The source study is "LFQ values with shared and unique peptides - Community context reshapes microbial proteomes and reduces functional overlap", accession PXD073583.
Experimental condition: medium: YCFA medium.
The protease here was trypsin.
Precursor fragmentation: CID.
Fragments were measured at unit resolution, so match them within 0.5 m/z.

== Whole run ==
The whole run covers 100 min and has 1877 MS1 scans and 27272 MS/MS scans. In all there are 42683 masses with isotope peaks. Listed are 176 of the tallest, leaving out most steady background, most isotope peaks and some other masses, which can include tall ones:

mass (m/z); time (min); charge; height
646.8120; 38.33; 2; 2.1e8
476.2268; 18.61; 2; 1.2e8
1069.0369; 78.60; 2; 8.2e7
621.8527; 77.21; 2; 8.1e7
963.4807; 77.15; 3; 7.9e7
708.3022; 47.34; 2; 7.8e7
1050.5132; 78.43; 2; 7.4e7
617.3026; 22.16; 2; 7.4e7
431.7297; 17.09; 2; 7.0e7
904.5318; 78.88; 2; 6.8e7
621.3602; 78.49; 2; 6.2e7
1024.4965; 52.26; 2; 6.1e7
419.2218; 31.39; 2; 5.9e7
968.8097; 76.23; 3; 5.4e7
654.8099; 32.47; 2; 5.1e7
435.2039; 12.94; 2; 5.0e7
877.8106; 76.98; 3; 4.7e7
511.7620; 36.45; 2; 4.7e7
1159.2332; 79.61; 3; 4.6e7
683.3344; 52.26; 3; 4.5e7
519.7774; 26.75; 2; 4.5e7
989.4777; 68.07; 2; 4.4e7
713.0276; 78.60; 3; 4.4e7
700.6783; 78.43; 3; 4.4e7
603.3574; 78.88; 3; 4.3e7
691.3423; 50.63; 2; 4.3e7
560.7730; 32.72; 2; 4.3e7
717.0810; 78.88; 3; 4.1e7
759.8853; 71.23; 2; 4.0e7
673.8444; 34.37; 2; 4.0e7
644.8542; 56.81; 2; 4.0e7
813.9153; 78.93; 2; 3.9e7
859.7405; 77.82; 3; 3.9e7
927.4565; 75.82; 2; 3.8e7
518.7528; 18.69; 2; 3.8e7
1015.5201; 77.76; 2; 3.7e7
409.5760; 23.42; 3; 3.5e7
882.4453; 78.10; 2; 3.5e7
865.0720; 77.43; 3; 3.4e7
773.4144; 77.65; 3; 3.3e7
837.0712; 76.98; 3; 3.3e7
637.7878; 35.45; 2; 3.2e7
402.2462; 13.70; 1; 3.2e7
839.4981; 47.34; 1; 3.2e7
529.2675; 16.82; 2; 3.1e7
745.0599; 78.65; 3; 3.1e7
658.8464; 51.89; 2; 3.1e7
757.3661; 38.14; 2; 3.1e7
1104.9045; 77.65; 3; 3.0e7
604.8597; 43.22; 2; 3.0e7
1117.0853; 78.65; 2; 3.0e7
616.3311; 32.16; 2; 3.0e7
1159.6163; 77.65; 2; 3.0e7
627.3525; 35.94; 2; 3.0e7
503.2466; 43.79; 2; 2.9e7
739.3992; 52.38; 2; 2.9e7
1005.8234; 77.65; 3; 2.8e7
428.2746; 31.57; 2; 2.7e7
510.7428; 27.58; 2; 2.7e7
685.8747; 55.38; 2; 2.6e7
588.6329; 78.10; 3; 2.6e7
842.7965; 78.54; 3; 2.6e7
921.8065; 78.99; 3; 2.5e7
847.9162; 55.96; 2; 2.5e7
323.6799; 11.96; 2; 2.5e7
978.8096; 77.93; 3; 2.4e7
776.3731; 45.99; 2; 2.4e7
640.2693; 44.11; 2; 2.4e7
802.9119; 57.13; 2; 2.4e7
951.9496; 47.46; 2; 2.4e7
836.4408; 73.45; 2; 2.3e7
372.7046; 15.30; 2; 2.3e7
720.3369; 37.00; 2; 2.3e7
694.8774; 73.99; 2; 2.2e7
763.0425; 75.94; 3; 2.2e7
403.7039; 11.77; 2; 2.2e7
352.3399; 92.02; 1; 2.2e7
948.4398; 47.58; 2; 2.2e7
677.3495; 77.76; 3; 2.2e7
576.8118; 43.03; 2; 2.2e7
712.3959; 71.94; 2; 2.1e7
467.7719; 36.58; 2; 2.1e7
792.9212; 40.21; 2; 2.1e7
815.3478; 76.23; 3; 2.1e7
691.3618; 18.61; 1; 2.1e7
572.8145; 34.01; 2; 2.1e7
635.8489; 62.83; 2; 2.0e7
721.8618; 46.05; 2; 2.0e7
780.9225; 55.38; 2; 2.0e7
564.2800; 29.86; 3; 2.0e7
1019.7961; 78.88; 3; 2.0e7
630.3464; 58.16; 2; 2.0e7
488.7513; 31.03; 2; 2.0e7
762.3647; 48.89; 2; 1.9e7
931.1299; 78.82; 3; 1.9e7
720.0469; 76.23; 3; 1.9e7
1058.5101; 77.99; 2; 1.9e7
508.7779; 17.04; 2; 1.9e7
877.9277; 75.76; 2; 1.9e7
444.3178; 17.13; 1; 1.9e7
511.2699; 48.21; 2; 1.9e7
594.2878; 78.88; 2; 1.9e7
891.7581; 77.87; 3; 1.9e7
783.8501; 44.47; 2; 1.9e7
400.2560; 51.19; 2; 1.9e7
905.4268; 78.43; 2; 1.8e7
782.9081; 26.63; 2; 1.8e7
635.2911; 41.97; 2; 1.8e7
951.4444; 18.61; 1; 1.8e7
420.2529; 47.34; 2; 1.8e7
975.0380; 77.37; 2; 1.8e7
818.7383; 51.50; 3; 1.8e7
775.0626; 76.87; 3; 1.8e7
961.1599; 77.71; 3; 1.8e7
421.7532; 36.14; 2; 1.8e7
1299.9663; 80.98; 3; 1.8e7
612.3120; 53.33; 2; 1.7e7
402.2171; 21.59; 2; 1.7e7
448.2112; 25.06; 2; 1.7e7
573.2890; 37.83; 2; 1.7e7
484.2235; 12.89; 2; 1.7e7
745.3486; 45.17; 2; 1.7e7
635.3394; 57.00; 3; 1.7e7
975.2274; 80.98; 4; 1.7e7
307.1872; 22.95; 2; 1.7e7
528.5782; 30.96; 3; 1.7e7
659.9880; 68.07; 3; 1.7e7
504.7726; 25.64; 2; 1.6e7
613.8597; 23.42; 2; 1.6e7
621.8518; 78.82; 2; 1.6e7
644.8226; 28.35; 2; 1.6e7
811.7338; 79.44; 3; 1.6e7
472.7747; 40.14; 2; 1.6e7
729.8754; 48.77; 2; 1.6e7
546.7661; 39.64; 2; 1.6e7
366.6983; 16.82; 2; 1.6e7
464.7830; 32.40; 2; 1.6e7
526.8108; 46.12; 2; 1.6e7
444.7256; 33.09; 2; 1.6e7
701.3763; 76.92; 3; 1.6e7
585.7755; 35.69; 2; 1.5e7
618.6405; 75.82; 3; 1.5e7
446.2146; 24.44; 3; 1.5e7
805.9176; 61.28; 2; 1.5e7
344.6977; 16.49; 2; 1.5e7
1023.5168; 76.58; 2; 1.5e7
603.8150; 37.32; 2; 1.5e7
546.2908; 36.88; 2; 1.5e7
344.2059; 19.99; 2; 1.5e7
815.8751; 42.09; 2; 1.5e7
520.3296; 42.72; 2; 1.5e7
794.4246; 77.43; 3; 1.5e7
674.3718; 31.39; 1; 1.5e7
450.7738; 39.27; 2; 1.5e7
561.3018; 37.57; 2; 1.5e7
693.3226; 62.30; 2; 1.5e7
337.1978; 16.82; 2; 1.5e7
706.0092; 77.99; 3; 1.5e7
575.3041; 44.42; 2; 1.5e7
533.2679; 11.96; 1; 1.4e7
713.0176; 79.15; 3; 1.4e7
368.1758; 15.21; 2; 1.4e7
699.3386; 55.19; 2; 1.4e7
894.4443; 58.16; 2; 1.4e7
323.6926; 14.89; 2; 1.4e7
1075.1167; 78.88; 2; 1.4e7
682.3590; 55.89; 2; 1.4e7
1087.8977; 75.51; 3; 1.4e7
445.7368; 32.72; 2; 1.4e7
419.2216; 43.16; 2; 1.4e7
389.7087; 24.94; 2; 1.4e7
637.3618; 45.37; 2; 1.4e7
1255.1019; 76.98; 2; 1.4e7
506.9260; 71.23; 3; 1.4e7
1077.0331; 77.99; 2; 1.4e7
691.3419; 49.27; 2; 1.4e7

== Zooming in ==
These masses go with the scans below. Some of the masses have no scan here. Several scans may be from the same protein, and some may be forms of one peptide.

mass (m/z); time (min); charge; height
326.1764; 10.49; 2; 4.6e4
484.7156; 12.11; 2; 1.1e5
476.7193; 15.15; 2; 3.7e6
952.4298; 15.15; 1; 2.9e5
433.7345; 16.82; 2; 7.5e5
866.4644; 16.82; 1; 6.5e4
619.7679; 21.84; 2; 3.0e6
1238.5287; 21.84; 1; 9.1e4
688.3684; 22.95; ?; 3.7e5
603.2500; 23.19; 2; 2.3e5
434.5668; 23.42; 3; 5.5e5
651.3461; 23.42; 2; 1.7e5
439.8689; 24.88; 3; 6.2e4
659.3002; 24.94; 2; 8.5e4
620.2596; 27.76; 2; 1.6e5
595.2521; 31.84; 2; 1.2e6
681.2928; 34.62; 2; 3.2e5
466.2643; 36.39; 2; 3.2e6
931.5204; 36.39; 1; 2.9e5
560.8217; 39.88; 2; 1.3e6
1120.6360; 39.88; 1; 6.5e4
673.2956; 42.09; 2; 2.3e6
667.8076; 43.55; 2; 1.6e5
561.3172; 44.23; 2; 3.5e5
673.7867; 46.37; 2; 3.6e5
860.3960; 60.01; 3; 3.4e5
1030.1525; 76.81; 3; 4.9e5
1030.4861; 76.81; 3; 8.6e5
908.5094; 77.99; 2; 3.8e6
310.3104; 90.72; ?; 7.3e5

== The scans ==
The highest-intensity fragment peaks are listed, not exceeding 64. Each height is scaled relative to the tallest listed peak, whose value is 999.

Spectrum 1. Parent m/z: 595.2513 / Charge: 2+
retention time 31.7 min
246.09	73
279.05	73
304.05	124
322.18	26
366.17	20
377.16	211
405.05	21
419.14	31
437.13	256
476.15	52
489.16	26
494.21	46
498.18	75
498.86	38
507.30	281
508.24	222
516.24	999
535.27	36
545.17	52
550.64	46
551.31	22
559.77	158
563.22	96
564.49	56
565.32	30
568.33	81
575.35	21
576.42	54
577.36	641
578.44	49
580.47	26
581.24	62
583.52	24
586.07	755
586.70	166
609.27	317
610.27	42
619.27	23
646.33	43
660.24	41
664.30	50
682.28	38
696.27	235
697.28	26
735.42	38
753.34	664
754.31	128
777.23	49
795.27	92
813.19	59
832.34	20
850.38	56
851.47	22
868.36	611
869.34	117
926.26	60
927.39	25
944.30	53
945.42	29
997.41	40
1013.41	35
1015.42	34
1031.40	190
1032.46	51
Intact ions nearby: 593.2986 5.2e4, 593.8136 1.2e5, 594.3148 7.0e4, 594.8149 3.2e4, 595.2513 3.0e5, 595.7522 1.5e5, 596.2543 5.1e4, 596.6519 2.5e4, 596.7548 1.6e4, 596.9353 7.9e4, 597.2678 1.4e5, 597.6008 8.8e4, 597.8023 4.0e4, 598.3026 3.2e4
Interpreted peaks:
246.09 y2+ +AR
377.16 y3+ +M
508.24 y4+ +M
609.27 y5+ +T
696.27 y6+ +S
753.34 y7+ +G
868.36 y8+ +D
1031.40 y9+ +Y
516.24 y9++
559.77 y10++ +S
322.18 b3+ +ASY
437.13 b4+ +D
494.21 b5+ +G
581.24 b6+ +S
682.28 b7+ +T
813.19 b8+ +M
944.30 b9+ +M
1015.42 b10+ +A
850.38 y8-H2O+
1013.41 y9-H2O+
507.30 y9-H2O++
304.05 b3-H2O+
419.14 b4-H2O+
476.15 b5-H2O+
563.22 b6-H2O+
664.30 b7-H2O+
795.27 b8-H2O+
926.26 b9-H2O+
997.41 b10-H2O+
586.07 precursor-H2O++
610.27 y5+ M+1
697.28 y6+ M+1
754.31 y7+ M+1
851.47 y8-H2O+ M+1
869.34 y8+ M+1
927.39 b9-H2O+ M+1
945.42 b9+ M+1
1032.46 y9+ M+1
Assignment: ASYDGSTMMAR - 0.99
Source protein: Dipeptidase (SAMN02745229_02002, A0A1M5Z768, Butyrivibrio fibrisolvens)

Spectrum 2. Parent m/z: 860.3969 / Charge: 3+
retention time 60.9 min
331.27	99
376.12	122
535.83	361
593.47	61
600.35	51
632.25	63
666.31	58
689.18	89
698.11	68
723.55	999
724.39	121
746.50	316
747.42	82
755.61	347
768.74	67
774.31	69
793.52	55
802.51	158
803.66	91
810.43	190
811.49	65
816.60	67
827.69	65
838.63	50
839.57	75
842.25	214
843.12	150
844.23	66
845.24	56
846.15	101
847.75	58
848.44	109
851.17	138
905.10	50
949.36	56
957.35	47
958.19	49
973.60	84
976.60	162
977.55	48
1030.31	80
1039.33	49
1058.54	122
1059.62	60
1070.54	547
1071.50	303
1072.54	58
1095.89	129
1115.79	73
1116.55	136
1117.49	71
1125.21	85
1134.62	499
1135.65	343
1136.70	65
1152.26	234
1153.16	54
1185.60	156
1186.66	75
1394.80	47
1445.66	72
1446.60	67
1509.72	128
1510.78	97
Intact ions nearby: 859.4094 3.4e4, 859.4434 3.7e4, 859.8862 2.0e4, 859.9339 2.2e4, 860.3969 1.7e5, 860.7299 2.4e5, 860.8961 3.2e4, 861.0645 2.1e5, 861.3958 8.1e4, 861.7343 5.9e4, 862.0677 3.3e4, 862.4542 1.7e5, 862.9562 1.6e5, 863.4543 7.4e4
Interpreted peaks:
331.27 y3+ +PSK
810.43 y8+
973.60 y9+ +Y
1070.54 y10+ +P
535.83 y10++
1185.60 y11+ +D
593.47 y11++
1445.66 y13+ +PY
723.55 y13++
802.51 y15++ +GT
1095.89 y20++
1152.26 y21++ +L
848.44 b7+
976.60 b8+ +Q
1134.62 b10+ +GT
1394.80 b12+ +PY
698.11 b12++
1509.72 b13+ +D
755.61 b13++
1125.21 b20++
689.18 b12-H2O++
746.50 b13-H2O++
905.10 b16-H2O++
1030.31 b18-H2O++
1058.54 b19-H2O++
811.49 y8+ M+1
977.55 b8+ M+1
1071.50 y10+ M+1
1135.65 b10+ M+1
1186.66 y11+ M+1
1446.60 y13+ M+1
1510.78 b13+ M+1
Assignment: YLLSSHFQGTPYDPYGSYGDPSK - 0.99
Source protein: Dipeptidase (SAMN02745229_02002, A0A1M5Z768, Butyrivibrio fibrisolvens)

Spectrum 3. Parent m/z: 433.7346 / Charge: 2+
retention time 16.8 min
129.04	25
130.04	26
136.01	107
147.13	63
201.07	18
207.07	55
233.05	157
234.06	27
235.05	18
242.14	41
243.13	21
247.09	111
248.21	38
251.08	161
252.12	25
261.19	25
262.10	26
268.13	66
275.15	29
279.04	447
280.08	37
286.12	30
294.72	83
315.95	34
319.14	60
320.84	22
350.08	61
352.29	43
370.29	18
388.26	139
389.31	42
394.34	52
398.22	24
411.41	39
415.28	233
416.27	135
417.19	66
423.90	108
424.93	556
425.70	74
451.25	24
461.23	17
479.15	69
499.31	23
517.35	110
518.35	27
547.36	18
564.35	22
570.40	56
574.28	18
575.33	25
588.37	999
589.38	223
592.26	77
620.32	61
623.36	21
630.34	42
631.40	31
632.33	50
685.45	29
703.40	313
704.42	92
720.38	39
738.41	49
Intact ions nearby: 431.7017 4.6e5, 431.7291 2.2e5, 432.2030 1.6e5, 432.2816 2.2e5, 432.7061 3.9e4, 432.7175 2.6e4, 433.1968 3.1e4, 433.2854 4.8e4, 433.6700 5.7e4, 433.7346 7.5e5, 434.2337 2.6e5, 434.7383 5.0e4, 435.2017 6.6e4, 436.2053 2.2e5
Interpreted peaks:
147.13 y1+ +K
275.15 y2+ +K
388.26 y3+ +L
517.35 y4+ +E
588.37 y5+ +A
294.72 y5++
703.40 y6+ +D
279.04 b2+ +YD
350.08 b3+ +A
479.15 b4+ +E
592.26 b5+ +L
720.38 b6+ +K
130.04 y1-NH3+
370.29 y3-H2O+
499.31 y4-H2O+
570.40 y5-H2O+
685.45 y6-H2O+
461.23 b4-H2O+
574.28 b5-H2O+
251.08 a2+
424.93 precursor-H2O++
389.31 y3+ M+1
518.35 y4+ M+1
589.38 y5+ M+1
704.42 y6+ M+1
Assignment: YDAELKK - 0.95
Source protein: Dipeptidase (SAMN02745229_02002, A0A1M5Z768, Butyrivibrio fibrisolvens)

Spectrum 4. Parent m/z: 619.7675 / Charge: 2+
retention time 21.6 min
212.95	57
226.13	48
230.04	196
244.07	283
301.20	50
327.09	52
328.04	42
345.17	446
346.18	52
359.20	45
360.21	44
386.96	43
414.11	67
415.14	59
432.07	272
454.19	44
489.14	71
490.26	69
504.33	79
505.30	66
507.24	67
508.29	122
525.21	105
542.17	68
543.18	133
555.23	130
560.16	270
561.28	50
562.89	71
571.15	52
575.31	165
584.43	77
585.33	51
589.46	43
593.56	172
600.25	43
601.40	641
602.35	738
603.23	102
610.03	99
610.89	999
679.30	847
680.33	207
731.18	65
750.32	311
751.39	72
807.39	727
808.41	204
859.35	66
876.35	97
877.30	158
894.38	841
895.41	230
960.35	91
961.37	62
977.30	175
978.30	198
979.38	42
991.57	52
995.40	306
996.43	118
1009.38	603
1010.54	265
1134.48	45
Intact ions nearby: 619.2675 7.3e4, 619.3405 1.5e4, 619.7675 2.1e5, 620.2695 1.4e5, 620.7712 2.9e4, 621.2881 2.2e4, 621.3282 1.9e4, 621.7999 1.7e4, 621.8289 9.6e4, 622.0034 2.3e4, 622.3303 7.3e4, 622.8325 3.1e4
Interpreted peaks:
244.07 y2+ +PK
345.17 y3+ +T
508.29 y4+ +Y
679.30 y6+ +GN
750.32 y7+ +A
807.39 y8+ +G
894.38 y9+ +S
1009.38 y10+ +D
562.89 y11++ +D
230.04 b2+ +ND
432.07 b4+ +DS
489.14 b5+ +G
560.16 b6+ +A
731.18 b8+ +GN
995.40 b10+ +YT
226.13 y2-H2O+
212.95 b2-NH3+
327.09 b3-H2O+
414.11 b4-H2O+
542.17 b6-H2O+
543.18 b6-NH3+
600.25 b7-NH3+
877.30 b9-NH3+
977.30 b10-H2O+
978.30 b10-NH3+
876.35 y9-H2O+ or b9-H2O+
610.89 precursor-H2O++
561.28 b6+ M+1
680.33 y6+ M+1
751.39 y7+ M+1
808.41 y8+ M+1
895.41 y9+ M+1
979.38 b10-NH3+ M+1
996.43 b10+ M+1
1010.54 y10+ M+1
Assignment: NDDSGAGNYTPK - 0.99
Source protein: Dipeptidase (SAMN02745229_02002, A0A1M5Z768, Butyrivibrio fibrisolvens)

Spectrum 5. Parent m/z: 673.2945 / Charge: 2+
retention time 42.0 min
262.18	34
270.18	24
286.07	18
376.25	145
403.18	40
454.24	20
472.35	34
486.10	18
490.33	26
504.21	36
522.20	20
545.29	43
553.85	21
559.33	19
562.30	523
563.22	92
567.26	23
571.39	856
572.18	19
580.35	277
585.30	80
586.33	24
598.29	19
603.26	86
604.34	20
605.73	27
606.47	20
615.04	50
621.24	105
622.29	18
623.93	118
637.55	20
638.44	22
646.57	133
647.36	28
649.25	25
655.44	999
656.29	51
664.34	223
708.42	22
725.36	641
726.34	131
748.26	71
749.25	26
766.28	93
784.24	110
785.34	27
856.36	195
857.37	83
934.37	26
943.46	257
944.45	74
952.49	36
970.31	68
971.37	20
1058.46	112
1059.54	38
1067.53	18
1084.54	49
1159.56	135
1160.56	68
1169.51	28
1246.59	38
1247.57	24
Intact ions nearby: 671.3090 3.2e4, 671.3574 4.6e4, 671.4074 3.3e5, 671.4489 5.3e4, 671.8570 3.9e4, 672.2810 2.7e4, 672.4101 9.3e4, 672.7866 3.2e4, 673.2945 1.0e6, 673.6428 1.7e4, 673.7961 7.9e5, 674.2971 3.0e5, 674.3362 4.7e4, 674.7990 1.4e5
Interpreted peaks:
262.18 y2+ +SR
376.25 y3+ +N
562.30 y4+ +W
725.36 y5+ +Y
856.36 y6+ +M
943.46 y7+ +S
1058.46 y8+ +D
1159.56 y9+ +T
580.35 y9++
1246.59 y10+ +S
623.93 y10++
403.18 b4+
490.33 b5+ +S
621.24 b6+ +M
784.24 b7+ +Y
970.31 b8+ +W
1084.54 b9+ +N
545.29 y4-NH3+
708.42 y5-NH3+
571.39 y9-H2O++
270.18 b3-H2O+
603.26 b6-H2O+
766.28 b7-H2O+
952.49 b8-H2O+
1067.53 b9-NH3+
664.34 precursor-H2O++
563.22 y4+ M+1
604.34 b6-H2O+ M+1
622.29 b6+ M+1
726.34 y5+ M+1
785.34 b7+ M+1
857.37 y6+ M+1
944.45 y7+ M+1
971.37 b8+ M+1
1059.54 y8+ M+1
1160.56 y9+ M+1
1247.57 y10+ M+1
Assignment: VSTDSMYWNSR - 0.99
Source protein: Dipeptidase (SAMN02745229_02002, A0A1M5Z768, Butyrivibrio fibrisolvens)

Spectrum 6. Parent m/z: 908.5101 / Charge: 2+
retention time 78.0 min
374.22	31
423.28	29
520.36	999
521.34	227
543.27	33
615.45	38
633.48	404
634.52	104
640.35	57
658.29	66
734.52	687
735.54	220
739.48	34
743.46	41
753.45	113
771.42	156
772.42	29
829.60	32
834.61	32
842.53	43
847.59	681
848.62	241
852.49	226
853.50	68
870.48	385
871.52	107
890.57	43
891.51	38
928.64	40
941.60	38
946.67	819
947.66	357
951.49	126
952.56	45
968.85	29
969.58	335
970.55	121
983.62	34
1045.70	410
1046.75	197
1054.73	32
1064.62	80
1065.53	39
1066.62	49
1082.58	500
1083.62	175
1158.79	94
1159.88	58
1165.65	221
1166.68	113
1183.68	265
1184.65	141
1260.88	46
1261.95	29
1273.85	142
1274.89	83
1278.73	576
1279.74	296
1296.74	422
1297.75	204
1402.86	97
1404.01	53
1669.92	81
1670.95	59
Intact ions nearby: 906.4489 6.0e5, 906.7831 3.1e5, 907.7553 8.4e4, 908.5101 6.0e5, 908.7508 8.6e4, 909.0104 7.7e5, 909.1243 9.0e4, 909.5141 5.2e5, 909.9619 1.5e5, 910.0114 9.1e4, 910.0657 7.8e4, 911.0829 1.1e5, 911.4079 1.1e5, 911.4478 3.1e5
Interpreted peaks:
423.28 y3+ +YIK
520.36 y4+ +P
633.48 y5+ +L
734.52 y6+ +T
847.59 y7+ +L
946.67 y8+ +V
1045.70 y9+ +V
1158.79 y10+ +L
1273.85 y11+ +D
1402.86 y12+ +E
543.27 b6+
658.29 b7+ +D
771.42 b8+ +L
870.48 b9+ +V
969.58 b10+ +V
1082.58 b11+ +L
1183.68 b12+ +T
1296.74 b13+ +L
1669.92 b16+ +PYI
615.45 y5-H2O+
829.60 y7-H2O+
928.64 y8-H2O+
640.35 b7-H2O+
753.45 b8-H2O+
852.49 b9-H2O+
951.49 b10-H2O+
1064.62 b11-H2O+
1165.65 b12-H2O+
1278.73 b13-H2O+
743.46 a8+
941.60 a10+
1054.73 a11+
521.34 y4+ M+1
634.52 y5+ M+1
735.54 y6+ M+1
772.42 b8+ M+1
848.62 y7+ M+1
871.52 b9+ M+1
947.66 y8+ M+1
970.55 b10+ M+1
1046.75 y9+ M+1
1065.53 b11-H2O+ M+1
1083.62 b11+ M+1
1159.88 y10+ M+1
1166.68 b12-H2O+ M+1
1184.65 b12+ M+1
1274.89 y11+ M+1
1279.74 b13-H2O+ M+1
1297.75 b13+ M+1
1404.01 y12+ M+1
1670.95 b16+ M+1
Assignment: GGIGEEDLVVLTLPYIK - 0.99
Source protein: Dipeptidase (SAMN02745229_02002, A0A1M5Z768, Butyrivibrio fibrisolvens)

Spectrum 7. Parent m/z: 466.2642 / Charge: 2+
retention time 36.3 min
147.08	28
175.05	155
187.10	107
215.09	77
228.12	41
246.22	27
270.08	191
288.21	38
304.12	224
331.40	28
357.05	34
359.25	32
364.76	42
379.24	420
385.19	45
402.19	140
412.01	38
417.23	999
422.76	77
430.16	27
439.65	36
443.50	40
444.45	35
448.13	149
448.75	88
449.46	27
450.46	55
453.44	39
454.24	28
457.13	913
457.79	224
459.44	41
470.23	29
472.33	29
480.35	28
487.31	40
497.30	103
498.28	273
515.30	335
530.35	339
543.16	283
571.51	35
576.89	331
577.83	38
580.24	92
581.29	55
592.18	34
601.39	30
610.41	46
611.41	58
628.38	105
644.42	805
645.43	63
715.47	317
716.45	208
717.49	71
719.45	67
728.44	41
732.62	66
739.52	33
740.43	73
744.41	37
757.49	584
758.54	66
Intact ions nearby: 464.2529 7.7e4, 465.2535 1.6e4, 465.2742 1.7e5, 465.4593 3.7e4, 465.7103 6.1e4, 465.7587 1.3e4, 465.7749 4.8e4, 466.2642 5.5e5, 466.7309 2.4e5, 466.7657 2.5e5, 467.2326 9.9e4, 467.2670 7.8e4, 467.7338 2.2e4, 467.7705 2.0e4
Interpreted peaks:
304.12 y2+ +ER
417.23 y3+ +I
530.35 y4+ +I
644.42 y5+ +N
757.49 y6+ +L
379.24 y6++
288.21 b3+ +SSL
402.19 b4+ +N
515.30 b5+ +I
628.38 b6+ +I
270.08 b3-H2O+
385.19 b4-NH3+
497.30 b5-H2O+
498.28 b5-NH3+
610.41 b6-H2O+
611.41 b6-NH3+
147.08 a2+
487.31 a5+
175.05 b2+ or y1+
457.13 precursor-H2O++
645.43 y5+ M+1
758.54 y6+ M+1
Assignment: SSLNIIER - 0.99
Source protein: Dipeptidase (SAMN02745229_02002, A0A1M5Z768, Butyrivibrio fibrisolvens)

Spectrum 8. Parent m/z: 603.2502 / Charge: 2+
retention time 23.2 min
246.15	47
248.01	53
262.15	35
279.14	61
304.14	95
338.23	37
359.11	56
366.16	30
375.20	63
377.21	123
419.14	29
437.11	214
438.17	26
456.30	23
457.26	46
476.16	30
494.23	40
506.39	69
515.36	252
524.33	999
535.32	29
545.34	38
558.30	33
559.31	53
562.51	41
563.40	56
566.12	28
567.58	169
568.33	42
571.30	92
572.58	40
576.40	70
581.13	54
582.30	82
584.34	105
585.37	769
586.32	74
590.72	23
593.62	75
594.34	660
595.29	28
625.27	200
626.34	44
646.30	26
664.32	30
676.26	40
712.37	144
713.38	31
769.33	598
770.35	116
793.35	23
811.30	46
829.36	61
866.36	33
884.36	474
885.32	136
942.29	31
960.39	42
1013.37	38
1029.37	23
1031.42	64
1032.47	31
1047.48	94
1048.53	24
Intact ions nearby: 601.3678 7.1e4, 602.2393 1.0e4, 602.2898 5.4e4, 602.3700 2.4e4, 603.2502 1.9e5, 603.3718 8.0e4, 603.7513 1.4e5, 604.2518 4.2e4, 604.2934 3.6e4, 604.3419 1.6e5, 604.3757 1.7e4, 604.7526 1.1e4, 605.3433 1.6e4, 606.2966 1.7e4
Relative to scan 1, this peptide measures about 16.00 Da heavier. Recurring here: that scan's b4+, b5+, y2+ and y3+. Moved by the same mass: scan 1's b8+ to 829.36, b9+ to 960.39, b10+ to 1031.42, y4+ to 524.33, y5+ to 625.27.
Interpreted peaks:
246.15 y2+ +AR
377.21 y3+ +M
524.33 y4+ +M[+15.9949]
625.27 y5+ +T
712.37 y6+ +S
769.33 y7+ +G
884.36 y8+ +D
1047.48 y9+ +Y
567.58 y10++ +S
437.11 b4+
494.23 b5+ +G
829.36 b8+ +STM[+15.9949]
960.39 b9+ +M
1031.42 b10+ +A
866.36 y8-H2O+
1029.37 y9-H2O+
515.36 y9-H2O++
304.14 b3-H2O+
419.14 b4-H2O+
476.16 b5-H2O+
664.32 b7-H2O+
811.30 b8-H2O+
942.29 b9-H2O+
1013.37 b10-H2O+
594.34 precursor-H2O++
438.17 b4+ M+1
626.34 y5+ M+1
713.38 y6+ M+1
770.35 y7+ M+1
885.32 y8+ M+1
1032.47 b10+ M+1
1048.53 y9+ M+1
Assignment: ASYDGSTM[+15.9949]MAR - 0.99
Source protein: Dipeptidase (SAMN02745229_02002, A0A1M5Z768, Butyrivibrio fibrisolvens)

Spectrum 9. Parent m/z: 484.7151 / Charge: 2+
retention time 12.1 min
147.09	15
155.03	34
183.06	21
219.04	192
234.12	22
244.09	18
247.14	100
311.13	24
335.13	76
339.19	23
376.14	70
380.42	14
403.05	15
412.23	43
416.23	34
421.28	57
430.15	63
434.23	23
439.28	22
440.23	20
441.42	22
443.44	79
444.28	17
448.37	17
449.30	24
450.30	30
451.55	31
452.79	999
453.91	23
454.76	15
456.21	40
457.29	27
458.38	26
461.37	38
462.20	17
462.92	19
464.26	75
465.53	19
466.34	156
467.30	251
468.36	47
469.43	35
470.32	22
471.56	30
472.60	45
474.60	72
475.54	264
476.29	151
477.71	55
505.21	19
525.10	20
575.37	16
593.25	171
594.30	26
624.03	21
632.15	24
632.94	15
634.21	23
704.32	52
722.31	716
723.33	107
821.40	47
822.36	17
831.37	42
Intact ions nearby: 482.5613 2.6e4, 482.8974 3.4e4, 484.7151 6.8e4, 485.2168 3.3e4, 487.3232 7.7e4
Interpreted peaks:
147.09 y1+ +K
234.12 y2+ +S
335.13 y3+ +T
464.26 y4+ +E
593.25 y5+ +E
722.31 y6+ +E
821.40 y7+ +V
247.14 b2+ +M[+15.9949]V
376.14 b3+ +E
505.21 b4+ +E
634.21 b5+ +E
704.32 y6-H2O+
219.04 a2+
475.54 precursor-H2O++
594.30 y5+ M+1
723.33 y6+ M+1
Assignment: M[+15.9949]VEEETSK - 0.99
Source protein: Dipeptidase (SAMN02745229_02002, A0A1M5Z768, Butyrivibrio fibrisolvens)

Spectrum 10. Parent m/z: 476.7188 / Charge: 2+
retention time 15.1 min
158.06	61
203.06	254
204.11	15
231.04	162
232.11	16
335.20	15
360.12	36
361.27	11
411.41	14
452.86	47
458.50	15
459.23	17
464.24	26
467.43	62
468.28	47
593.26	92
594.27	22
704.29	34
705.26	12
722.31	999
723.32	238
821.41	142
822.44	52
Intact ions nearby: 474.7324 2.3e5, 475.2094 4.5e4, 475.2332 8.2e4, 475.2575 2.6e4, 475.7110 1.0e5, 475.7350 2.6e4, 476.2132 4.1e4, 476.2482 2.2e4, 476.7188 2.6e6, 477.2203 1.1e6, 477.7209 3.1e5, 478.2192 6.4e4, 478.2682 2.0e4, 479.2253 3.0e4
Against scan 9, the neutral mass is about 15.99 Da lighter. The peaks in common include scan 9's y3+, y4+, y5+, y6+ and y7+. Shifted by that mass: that scan's b2+ to 231.04, b3+ to 360.12.
Interpreted peaks:
335.20 y3+ +TSK
464.24 y4+ +E
593.26 y5+ +E
722.31 y6+ +E
821.41 y7+ +V
231.04 b2+ +MV
360.12 b3+ +E
704.29 y6-H2O+
203.06 a2+
361.27 b3+ M+1
594.27 y5+ M+1
723.32 y6+ M+1
822.44 y7+ M+1
Assignment: MVEEETSK - 0.99
Source protein: Dipeptidase (SAMN02745229_02002, A0A1M5Z768, Butyrivibrio fibrisolvens)

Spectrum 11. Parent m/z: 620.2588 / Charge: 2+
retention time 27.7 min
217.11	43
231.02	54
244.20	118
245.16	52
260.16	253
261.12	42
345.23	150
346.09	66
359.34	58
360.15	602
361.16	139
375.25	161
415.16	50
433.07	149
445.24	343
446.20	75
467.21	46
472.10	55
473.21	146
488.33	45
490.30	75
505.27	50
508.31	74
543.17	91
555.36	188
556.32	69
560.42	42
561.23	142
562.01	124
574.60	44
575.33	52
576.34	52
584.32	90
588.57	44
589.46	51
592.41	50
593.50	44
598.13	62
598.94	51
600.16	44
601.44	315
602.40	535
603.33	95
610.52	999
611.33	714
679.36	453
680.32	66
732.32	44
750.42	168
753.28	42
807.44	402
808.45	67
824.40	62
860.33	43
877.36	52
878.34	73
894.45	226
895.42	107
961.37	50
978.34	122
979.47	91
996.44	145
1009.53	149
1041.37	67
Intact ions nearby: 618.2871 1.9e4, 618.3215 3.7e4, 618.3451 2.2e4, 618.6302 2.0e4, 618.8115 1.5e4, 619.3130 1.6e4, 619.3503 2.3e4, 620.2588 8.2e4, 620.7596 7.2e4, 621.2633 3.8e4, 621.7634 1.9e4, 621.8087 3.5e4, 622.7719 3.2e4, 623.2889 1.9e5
Relative to scan 4, the neutral mass is about 0.98 Da heavier. Shared peaks include that scan's y2+, y3+, y4+, y6+, y7+, y8+, y9+ and y10+.
Interpreted peaks:
244.20 y2+ +PK
345.23 y3+ +T
508.31 y4+ +Y
679.36 y6+ +GN
750.42 y7+ +A
807.44 y8+ +G
894.45 y9+ +S
1009.53 y10+ +D
505.27 y10++
231.02 b2+ +N[+0.9840]D
346.09 b3+ +D
433.07 b4+ +S
561.23 b6+ +GA
732.32 b8+ +GN
996.44 b10+ +YT
415.16 b4-H2O+
472.10 b5-H2O+
473.21 b5-NH3+
543.17 b6-H2O+
878.34 b9-NH3+
978.34 b10-H2O+
680.32 y6+ M+1
808.45 y8+ M+1
979.47 b10-H2O+ M+1
Assignment: N[+0.9840]DDSGAGNYTPK - 0.95
Source protein: Dipeptidase (SAMN02745229_02002, A0A1M5Z768, Butyrivibrio fibrisolvens)

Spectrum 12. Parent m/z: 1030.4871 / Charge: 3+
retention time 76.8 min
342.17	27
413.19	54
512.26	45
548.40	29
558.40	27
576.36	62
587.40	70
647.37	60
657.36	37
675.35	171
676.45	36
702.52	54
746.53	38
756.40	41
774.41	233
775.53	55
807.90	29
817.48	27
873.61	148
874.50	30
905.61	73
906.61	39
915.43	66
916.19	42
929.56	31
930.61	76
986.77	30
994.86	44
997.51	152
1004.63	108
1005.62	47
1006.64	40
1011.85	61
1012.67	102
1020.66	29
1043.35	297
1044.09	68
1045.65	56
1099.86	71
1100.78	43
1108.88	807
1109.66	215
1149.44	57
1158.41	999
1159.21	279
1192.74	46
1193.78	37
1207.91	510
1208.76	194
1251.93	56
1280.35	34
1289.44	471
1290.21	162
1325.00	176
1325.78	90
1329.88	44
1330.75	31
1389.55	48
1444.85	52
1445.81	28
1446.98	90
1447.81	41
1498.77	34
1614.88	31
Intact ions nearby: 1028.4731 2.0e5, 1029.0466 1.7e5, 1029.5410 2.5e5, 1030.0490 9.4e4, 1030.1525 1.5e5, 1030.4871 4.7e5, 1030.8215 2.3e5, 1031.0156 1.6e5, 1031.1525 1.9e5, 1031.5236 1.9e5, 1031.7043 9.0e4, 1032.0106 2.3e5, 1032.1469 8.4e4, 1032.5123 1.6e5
Interpreted peaks:
587.40 y6+
702.52 y7+ +D
817.48 y8+ +D
930.61 y9+ +L
1045.65 y10+ +D
1192.74 y11+ +F
1444.85 y13+ +DH
1614.88 y15+ +GI
807.90 y15++
1043.35 y19++
1108.88 y20++ +M
1158.41 y21++ +V
1207.91 y22++ +V
1289.44 y23++ +Y
1325.00 y24++ +A
1446.98 y26++ +DE
997.51 y27+++ +P
512.26 b5+
675.35 b6+ +Y
774.41 b7+ +V
1004.63 b9+ +VM
657.36 b6-H2O+
756.40 b7-H2O+
647.37 a6+
873.61 y16++ or b8+
676.45 b6+ M+1
775.53 b7+ M+1
1005.62 b9+ M+1
1193.78 y11+ M+1
1445.81 y13+ M+1
Assignment: VPDEAYVVMPN[+0.9840]QMGIDHFDLDDALGAQK - 0.60; alternatively VPDEAYVVMPNQ[+0.9840]MGIDHFDLDDALGAQK - 0.15; alternatively VPDEAYVVMPNQMGIDHFDLDDALGAQK as its M+1 isotope - 0.15
The extra dalton could be deamidation or an isotope peak.
Source protein: Dipeptidase (SAMN02745229_02002, A0A1M5Z768, Butyrivibrio fibrisolvens)

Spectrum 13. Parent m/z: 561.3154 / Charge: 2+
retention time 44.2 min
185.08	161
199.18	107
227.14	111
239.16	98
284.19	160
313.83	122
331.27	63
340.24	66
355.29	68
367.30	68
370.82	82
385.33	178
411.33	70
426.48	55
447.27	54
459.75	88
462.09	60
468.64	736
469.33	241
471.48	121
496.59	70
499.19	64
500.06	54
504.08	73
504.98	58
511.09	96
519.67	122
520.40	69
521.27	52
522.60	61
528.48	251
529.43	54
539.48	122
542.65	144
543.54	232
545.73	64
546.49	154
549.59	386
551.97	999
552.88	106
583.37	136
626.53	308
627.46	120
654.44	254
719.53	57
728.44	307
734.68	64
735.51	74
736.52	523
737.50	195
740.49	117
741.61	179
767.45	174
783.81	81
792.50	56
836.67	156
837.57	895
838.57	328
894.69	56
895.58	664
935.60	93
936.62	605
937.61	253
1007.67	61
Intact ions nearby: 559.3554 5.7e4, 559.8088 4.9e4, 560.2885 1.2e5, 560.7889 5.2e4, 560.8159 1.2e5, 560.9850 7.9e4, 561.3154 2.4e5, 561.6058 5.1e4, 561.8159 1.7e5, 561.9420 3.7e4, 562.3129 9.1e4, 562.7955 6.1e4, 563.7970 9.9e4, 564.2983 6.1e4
Interpreted peaks:
583.37 y5+
767.45 y7+ +LA
838.57 y8+ +A
895.58 y9+ +G
227.14 b2+ +LI
284.19 b3+ +G
355.29 b4+ +A
539.48 b6+ +LA
199.18 a2+
468.64 y4+ or b5+
654.44 y6+ or b7+
551.97 precursor-H2O++
Assignment: LIGALAN[+0.9840]ASYK - 0.65; alternatively anything else - 0.35
Source protein: Dipeptidase (SAMN02745229_02002, A0A1M5Z768, Butyrivibrio fibrisolvens), if the peptide is right

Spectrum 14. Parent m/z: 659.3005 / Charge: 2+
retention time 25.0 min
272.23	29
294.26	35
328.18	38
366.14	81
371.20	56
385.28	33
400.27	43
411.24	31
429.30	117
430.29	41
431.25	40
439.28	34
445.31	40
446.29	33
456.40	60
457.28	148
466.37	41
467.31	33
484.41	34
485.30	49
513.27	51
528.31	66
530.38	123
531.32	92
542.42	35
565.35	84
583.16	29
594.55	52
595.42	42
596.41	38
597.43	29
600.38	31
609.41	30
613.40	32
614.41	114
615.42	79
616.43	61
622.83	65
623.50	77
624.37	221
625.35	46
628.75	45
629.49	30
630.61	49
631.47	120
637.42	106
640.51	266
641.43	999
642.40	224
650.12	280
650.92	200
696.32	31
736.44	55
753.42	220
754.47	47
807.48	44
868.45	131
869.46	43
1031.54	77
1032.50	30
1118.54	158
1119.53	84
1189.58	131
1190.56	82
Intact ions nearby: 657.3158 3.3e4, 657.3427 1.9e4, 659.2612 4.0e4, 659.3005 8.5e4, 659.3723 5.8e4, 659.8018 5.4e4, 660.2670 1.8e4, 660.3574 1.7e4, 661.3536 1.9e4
Compared with scan 1, the neutral mass is about 128.10 Da heavier. The peaks in common include that scan's y5+, y6+, y7+, y8+ and y9+. Shifted by that mass: that scan's b4+ to 565.35 (b5+ here).
Interpreted peaks:
609.41 y5+
696.32 y6+ +S
753.42 y7+ +G
868.45 y8+ +D
1031.54 y9+ +Y
1118.54 y10+ +S
1189.58 y11+ +A
565.35 b5+
736.44 y7-NH3+
650.12 precursor-H2O++
754.47 y7+ M+1
869.46 y8+ M+1
1032.50 y9+ M+1
1119.53 y10+ M+1
1190.56 y11+ M+1
Assignment: KASYDGSTMMAR - 0.95
Source protein: Dipeptidase (SAMN02745229_02002, A0A1M5Z768, Butyrivibrio fibrisolvens)

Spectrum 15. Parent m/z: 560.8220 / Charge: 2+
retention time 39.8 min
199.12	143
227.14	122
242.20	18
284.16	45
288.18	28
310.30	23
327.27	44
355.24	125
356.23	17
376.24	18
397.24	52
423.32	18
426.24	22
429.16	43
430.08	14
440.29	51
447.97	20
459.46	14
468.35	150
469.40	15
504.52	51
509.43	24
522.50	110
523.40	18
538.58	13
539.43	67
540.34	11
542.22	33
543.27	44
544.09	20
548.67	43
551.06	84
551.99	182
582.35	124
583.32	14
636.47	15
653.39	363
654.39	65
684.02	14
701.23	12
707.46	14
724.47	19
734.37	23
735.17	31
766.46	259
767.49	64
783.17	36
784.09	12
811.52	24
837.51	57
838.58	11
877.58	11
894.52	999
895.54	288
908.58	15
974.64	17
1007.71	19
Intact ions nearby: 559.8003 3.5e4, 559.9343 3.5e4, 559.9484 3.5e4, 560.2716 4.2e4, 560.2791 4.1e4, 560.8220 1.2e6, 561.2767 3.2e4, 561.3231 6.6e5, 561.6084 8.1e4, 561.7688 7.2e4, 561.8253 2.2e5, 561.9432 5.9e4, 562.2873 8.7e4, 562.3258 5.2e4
Interpreted peaks:
310.30 y2+ +YK
397.24 y3+ +S
582.35 y5+ +NA
653.39 y6+ +A
766.46 y7+ +L
837.51 y8+ +A
894.52 y9+ +G
447.97 y9++
504.52 y10++ +I
227.14 b2+ +LI
284.16 b3+ +G
355.24 b4+ +A
539.43 b6+ +LA
724.47 b8+ +NA
811.52 b9+ +S
199.12 a2+
440.29 a5+
468.35 b5+ or y4+
551.99 precursor-H2O++
356.23 b4+ M+1
540.34 b6+ M+1
583.32 y5+ M+1
654.39 y6+ M+1
767.49 y7+ M+1
838.58 y8+ M+1
895.54 y9+ M+1
Assignment: LIGALANASYK - 0.99
Source protein: Dipeptidase (SAMN02745229_02002, A0A1M5Z768, Butyrivibrio fibrisolvens)

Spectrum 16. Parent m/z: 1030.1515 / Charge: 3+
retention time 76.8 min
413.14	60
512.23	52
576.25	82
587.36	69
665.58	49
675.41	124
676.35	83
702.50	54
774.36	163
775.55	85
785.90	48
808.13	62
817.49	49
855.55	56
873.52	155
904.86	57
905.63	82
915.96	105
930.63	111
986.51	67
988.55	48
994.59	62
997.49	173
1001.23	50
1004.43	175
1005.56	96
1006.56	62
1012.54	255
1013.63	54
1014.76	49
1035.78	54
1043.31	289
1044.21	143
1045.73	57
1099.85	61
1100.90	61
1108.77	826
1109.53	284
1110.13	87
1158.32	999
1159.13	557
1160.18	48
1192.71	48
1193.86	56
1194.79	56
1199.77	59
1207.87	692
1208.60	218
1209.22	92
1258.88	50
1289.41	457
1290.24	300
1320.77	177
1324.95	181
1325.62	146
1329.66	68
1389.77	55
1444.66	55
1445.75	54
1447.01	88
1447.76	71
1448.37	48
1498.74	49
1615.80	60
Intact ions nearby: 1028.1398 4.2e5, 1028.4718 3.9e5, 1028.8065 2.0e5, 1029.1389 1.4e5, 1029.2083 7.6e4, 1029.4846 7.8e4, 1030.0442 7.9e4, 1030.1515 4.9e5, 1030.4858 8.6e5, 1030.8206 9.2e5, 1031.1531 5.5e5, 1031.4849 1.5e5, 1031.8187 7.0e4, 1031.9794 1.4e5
Interpreted peaks:
587.36 y6+
702.50 y7+ +D
817.49 y8+ +D
930.63 y9+ +L
1045.73 y10+ +D
1192.71 y11+ +F
1329.66 y12+ +H
665.58 y12++
1444.66 y13+ +D
808.13 y15++ +GI
994.59 y18++ +NQM
1043.31 y19++ +P
1108.77 y20++ +M
1158.32 y21++ +V
1207.87 y22++ +V
1289.41 y23++ +Y
1324.95 y24++ +A
1447.01 y26++ +DE
997.49 y27+++ +P
512.23 b5+
675.41 b6+ +Y
774.36 b7+ +V
1004.43 b9+ +VM
855.55 b8-H2O+
986.51 b9-H2O+
1325.62 b12-H2O+
873.52 b8+ or y16++
775.55 b7+ M+1
1005.56 b9+ M+1
1445.75 y13+ M+1
Assignment: VPDEAYVVMPNQMGIDHFDLDDALGAQK - 0.99
Source protein: Dipeptidase (SAMN02745229_02002, A0A1M5Z768, Butyrivibrio fibrisolvens)

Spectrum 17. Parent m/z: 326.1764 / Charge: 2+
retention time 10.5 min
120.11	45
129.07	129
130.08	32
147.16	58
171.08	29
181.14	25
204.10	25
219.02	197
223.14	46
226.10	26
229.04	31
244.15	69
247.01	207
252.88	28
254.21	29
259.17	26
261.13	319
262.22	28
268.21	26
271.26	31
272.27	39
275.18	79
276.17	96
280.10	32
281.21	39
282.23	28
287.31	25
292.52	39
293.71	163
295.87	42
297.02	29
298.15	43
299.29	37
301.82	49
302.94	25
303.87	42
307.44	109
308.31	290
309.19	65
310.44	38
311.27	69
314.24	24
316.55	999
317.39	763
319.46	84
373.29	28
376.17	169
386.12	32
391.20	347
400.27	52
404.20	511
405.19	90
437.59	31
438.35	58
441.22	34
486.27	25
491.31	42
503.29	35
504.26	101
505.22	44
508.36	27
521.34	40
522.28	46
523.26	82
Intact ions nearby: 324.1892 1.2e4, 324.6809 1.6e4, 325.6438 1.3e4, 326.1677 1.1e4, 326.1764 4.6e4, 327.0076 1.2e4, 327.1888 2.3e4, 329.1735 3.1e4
Interpreted peaks: -
Assignment: not identified

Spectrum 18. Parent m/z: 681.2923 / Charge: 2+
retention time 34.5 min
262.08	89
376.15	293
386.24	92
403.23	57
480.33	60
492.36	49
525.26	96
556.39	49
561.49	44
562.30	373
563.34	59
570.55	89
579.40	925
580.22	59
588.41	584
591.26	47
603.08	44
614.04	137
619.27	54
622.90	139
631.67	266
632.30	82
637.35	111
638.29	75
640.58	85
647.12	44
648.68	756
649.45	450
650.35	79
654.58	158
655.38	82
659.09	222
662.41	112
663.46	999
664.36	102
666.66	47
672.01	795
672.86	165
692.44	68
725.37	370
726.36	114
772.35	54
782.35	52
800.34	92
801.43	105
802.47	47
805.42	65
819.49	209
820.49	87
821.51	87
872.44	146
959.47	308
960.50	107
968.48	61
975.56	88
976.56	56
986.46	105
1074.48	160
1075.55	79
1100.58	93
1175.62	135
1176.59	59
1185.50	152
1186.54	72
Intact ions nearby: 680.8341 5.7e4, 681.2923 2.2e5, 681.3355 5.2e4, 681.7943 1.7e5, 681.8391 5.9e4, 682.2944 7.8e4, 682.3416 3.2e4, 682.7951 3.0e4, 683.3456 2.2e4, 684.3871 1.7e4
Relative to scan 5, the neutral mass is about 16.00 Da heavier. Recurring here: that scan's b4+, y2+, y3+, y4+ and y5+. Shifted by that mass: scan 5's b6+ to 637.35, b7+ to 800.34, b8+ to 986.46, b9+ to 1100.58, y6+ to 872.44.
Interpreted peaks:
262.08 y2+ +SR
376.15 y3+ +N
562.30 y4+ +W
725.37 y5+ +Y
872.44 y6+ +M[+15.9949]
959.47 y7+ +S
480.33 y7++
1074.48 y8+ +D
1175.62 y9+ +T
588.41 y9++
403.23 b4+
637.35 b6+ +SM[+15.9949]
800.34 b7+ +Y
986.46 b8+ +W
1100.58 b9+ +N
579.40 y9-H2O++
386.24 b4-NH3+
619.27 b6-H2O+
782.35 b7-H2O+
968.48 b8-H2O+
772.35 a7+
672.01 precursor-H2O++
563.34 y4+ M+1
726.36 y5+ M+1
960.50 y7+ M+1
1075.55 y8+ M+1
1176.59 y9+ M+1
Assignment: VSTDSM[+15.9949]YWNSR - 0.99
Source protein: Dipeptidase (SAMN02745229_02002, A0A1M5Z768, Butyrivibrio fibrisolvens)

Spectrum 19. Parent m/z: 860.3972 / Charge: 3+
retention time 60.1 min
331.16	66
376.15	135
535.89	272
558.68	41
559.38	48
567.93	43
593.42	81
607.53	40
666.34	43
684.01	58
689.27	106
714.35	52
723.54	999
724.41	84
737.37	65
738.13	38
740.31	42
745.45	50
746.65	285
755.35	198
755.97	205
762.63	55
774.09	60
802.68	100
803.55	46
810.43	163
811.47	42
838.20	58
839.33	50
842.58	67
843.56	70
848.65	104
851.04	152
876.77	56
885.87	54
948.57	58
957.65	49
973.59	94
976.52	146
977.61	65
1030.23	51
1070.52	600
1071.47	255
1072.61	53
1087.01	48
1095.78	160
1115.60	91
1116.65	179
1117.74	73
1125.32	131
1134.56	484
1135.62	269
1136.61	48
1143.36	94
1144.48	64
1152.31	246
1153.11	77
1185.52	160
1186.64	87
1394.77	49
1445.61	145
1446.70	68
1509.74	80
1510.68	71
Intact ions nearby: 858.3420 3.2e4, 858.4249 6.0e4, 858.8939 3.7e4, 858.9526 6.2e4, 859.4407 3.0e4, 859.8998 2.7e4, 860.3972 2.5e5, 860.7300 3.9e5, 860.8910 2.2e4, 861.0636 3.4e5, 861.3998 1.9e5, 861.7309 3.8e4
Same precursor as scan 2. The peaks in common include that scan's y10++, y11+, y11++, y13+, y13++, y15++, y20++ and y21++.
Interpreted peaks:
331.16 y3+ +PSK
666.34 y6+ +YGD
810.43 y8+ +GS
973.59 y9+ +Y
1070.52 y10+ +P
535.89 y10++
1185.52 y11+ +D
593.42 y11++
1445.61 y13+ +PY
723.54 y13++
774.09 y14++ +T
802.68 y15++ +G
1095.78 y20++
1152.31 y21++ +L
976.52 b8+
1134.56 b10+ +GT
567.93 b10++
1394.77 b12+ +PY
1509.74 b13+ +D
755.35 b13++
957.65 b17++
1125.32 b20++ +YGD
714.35 y13-H2O++
607.53 b11-H2O++
746.65 b13-H2O++
811.47 y8+ M+1
977.61 b8+ M+1
1071.47 y10+ M+1
1135.62 b10+ M+1
1186.64 y11+ M+1
1446.70 y13+ M+1
1510.68 b13+ M+1
Assignment: YLLSSHFQGTPYDPYGSYGDPSK - 0.99
Source protein: Dipeptidase (SAMN02745229_02002, A0A1M5Z768, Butyrivibrio fibrisolvens)

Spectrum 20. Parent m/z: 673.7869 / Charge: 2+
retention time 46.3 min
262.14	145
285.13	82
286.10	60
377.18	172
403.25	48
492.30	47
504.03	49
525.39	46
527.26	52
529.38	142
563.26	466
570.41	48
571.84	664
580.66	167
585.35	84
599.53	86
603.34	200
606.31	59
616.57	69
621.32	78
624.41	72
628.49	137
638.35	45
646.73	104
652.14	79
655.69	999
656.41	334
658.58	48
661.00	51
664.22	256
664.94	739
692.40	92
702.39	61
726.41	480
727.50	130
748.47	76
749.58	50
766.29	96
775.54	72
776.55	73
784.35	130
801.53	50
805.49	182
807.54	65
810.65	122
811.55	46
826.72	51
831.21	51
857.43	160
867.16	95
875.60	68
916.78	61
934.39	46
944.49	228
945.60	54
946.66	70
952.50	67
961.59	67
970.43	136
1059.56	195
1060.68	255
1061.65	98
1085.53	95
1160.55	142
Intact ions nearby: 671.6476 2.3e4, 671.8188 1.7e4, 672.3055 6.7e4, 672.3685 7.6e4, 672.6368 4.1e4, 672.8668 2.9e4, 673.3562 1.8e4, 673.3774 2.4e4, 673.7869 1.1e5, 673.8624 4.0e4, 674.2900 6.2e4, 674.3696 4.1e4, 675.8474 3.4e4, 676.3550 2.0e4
Relative to scan 5, the neutral mass is about 0.98 Da heavier. Recurring here: scan 5's b4+, b6+, b7+, b8+, y2+ and y10++.
Interpreted peaks:
262.14 y2+ +SR
377.18 y3+ +N[+0.9840]
563.26 y4+ +W
726.41 y5+ +Y
857.43 y6+ +M
944.49 y7+ +S
1059.56 y8+ +D
1160.55 y9+ +T
624.41 y10++ +S
403.25 b4+
621.32 b6+ +SM
784.35 b7+ +Y
970.43 b8+ +W
1085.53 b9+ +N[+0.9840]
571.84 y9-H2O++
603.34 b6-H2O+
766.29 b7-H2O+
952.50 b8-H2O+
664.94 precursor-H2O++
727.50 y5+ M+1
945.60 y7+ M+1
Assignment: VSTDSMYWN[+0.9840]SR - 0.99
Source protein: Dipeptidase (SAMN02745229_02002, A0A1M5Z768, Butyrivibrio fibrisolvens)

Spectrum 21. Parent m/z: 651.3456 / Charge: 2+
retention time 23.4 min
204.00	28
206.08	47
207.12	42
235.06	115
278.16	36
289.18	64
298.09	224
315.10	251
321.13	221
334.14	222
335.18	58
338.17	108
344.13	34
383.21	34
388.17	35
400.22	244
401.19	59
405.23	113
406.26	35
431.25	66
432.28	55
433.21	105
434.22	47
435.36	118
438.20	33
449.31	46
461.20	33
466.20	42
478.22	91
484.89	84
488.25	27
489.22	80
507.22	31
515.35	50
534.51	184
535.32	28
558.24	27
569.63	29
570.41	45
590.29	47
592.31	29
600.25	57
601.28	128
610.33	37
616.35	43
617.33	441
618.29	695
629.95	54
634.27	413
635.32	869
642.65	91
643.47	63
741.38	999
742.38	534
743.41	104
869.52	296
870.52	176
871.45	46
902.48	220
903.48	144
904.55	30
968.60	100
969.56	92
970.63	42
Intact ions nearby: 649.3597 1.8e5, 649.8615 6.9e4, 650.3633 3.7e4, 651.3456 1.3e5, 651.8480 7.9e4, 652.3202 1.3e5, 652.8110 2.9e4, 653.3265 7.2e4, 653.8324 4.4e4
Interpreted peaks:
400.22 y3+ +QPR
515.35 y4+ +D
741.38 y6+ +PE
869.52 y7+ +K
435.36 y7++
968.60 y8+ +V
484.89 y8++
534.51 y9++ +V
235.06 b2+ +YA
334.14 b3+ +V
433.21 b4+ +V
902.48 b8+
383.21 y3-NH3+
405.23 a4+
642.65 precursor-H2O++
401.19 y3+ M+1
742.38 y6+ M+1
870.52 y7+ M+1
903.48 b8+ M+1
Assignment: YAVVKPEDQPR - 0.99
Source protein: Dipeptidase (SAMN02745229_02002, A0A1M5Z768, Butyrivibrio fibrisolvens)

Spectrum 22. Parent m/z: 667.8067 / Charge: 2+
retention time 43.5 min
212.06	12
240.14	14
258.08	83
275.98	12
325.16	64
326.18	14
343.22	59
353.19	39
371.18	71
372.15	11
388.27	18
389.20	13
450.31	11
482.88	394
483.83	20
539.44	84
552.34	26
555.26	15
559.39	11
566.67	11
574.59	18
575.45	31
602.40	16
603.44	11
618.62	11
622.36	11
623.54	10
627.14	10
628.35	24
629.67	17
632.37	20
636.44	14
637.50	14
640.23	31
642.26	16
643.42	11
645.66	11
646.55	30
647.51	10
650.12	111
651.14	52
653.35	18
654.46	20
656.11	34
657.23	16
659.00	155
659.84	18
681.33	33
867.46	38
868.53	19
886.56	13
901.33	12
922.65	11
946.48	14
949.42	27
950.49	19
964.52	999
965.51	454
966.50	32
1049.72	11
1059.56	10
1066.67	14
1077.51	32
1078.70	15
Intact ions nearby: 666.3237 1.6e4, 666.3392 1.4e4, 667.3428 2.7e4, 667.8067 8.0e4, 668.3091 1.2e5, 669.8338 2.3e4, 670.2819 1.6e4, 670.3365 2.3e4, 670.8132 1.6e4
Interpreted peaks:
552.34 y4+
681.33 y5+ +E
867.46 y7+ +GE
964.52 y8+ +P
482.88 y8++
1077.51 y9+ +L
539.44 y9++
258.08 b3+ +EGA
371.18 b4+ +L
654.46 b7+ +PGE
353.19 b4-H2O+
343.22 a4+
659.00 precursor-H2O++
372.15 b4+ M+1
868.53 y7+ M+1
965.51 y8+ M+1
1078.70 y9+ M+1
Assignment: EGALPGEEFEEK - 0.99
Source protein: 2-enoate reductase (SAMN02745229_02099, A0A1M5ZBX5, Butyrivibrio fibrisolvens)

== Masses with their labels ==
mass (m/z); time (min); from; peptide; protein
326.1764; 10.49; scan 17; unknown; -
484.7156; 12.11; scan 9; M[+15.9949]VEEETSK; Dipeptidase (A0A1M5Z768)
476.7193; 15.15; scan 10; MVEEETSK; Dipeptidase (A0A1M5Z768)
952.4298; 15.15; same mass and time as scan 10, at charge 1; MVEEETSK; Dipeptidase (A0A1M5Z768)
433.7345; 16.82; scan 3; YDAELKK; Dipeptidase (A0A1M5Z768)
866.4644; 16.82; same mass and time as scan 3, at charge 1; YDAELKK; Dipeptidase (A0A1M5Z768)
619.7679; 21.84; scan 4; NDDSGAGNYTPK; Dipeptidase (A0A1M5Z768)
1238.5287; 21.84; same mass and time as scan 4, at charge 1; NDDSGAGNYTPK; Dipeptidase (A0A1M5Z768)
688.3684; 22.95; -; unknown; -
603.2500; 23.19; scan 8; ASYDGSTM[+15.9949]MAR; Dipeptidase (A0A1M5Z768)
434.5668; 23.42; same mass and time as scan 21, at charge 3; YAVVKPEDQPR; Dipeptidase (A0A1M5Z768)
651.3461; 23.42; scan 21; YAVVKPEDQPR; Dipeptidase (A0A1M5Z768)
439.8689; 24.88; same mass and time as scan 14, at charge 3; KASYDGSTMMAR; Dipeptidase (A0A1M5Z768)
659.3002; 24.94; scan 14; KASYDGSTMMAR; Dipeptidase (A0A1M5Z768)
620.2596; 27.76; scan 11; N[+0.9840]DDSGAGNYTPK; Dipeptidase (A0A1M5Z768)
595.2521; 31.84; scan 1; ASYDGSTMMAR; Dipeptidase (A0A1M5Z768)
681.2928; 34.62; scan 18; VSTDSM[+15.9949]YWNSR; Dipeptidase (A0A1M5Z768)
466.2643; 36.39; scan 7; SSLNIIER; Dipeptidase (A0A1M5Z768)
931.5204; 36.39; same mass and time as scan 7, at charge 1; SSLNIIER; Dipeptidase (A0A1M5Z768)
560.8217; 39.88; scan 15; LIGALANASYK; Dipeptidase (A0A1M5Z768)
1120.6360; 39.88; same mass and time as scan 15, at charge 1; LIGALANASYK; Dipeptidase (A0A1M5Z768)
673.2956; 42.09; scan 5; VSTDSMYWNSR; Dipeptidase (A0A1M5Z768)
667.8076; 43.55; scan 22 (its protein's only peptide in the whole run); EGALPGEEFEEK; 2-enoate reductase (A0A1M5ZBX5) (rests on one peptide)
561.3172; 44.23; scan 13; LIGALAN[+0.9840]ASYK (uncertain); Dipeptidase (A0A1M5Z768), if the peptide is right
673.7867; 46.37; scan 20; VSTDSMYWN[+0.9840]SR; Dipeptidase (A0A1M5Z768)
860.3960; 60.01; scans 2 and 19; YLLSSHFQGTPYDPYGSYGDPSK; Dipeptidase (A0A1M5Z768)
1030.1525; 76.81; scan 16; VPDEAYVVMPNQMGIDHFDLDDALGAQK; Dipeptidase (A0A1M5Z768)
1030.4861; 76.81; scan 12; VPDEAYVVMPN[+0.9840]QMGIDHFDLDDALGAQK (uncertain); Dipeptidase (A0A1M5Z768)
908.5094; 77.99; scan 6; GGIGEEDLVVLTLPYIK; Dipeptidase (A0A1M5Z768)
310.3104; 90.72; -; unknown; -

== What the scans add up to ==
- Scans 1, 2, 3, 4, 5, 6, 7, 8, 9, 10, 11, 12, 14, 15, 16, 18, 19, 20 and 21: 12 peptides of Dipeptidase (SAMN02745229_02002, A0A1M5Z768, Butyrivibrio fibrisolvens). These scans cover residues 11-34, 36-46, 117-133, 181-208, 299-321, 382-411, 427-433 and 453-460 of its 482 residues. Scan 13 may belong here too.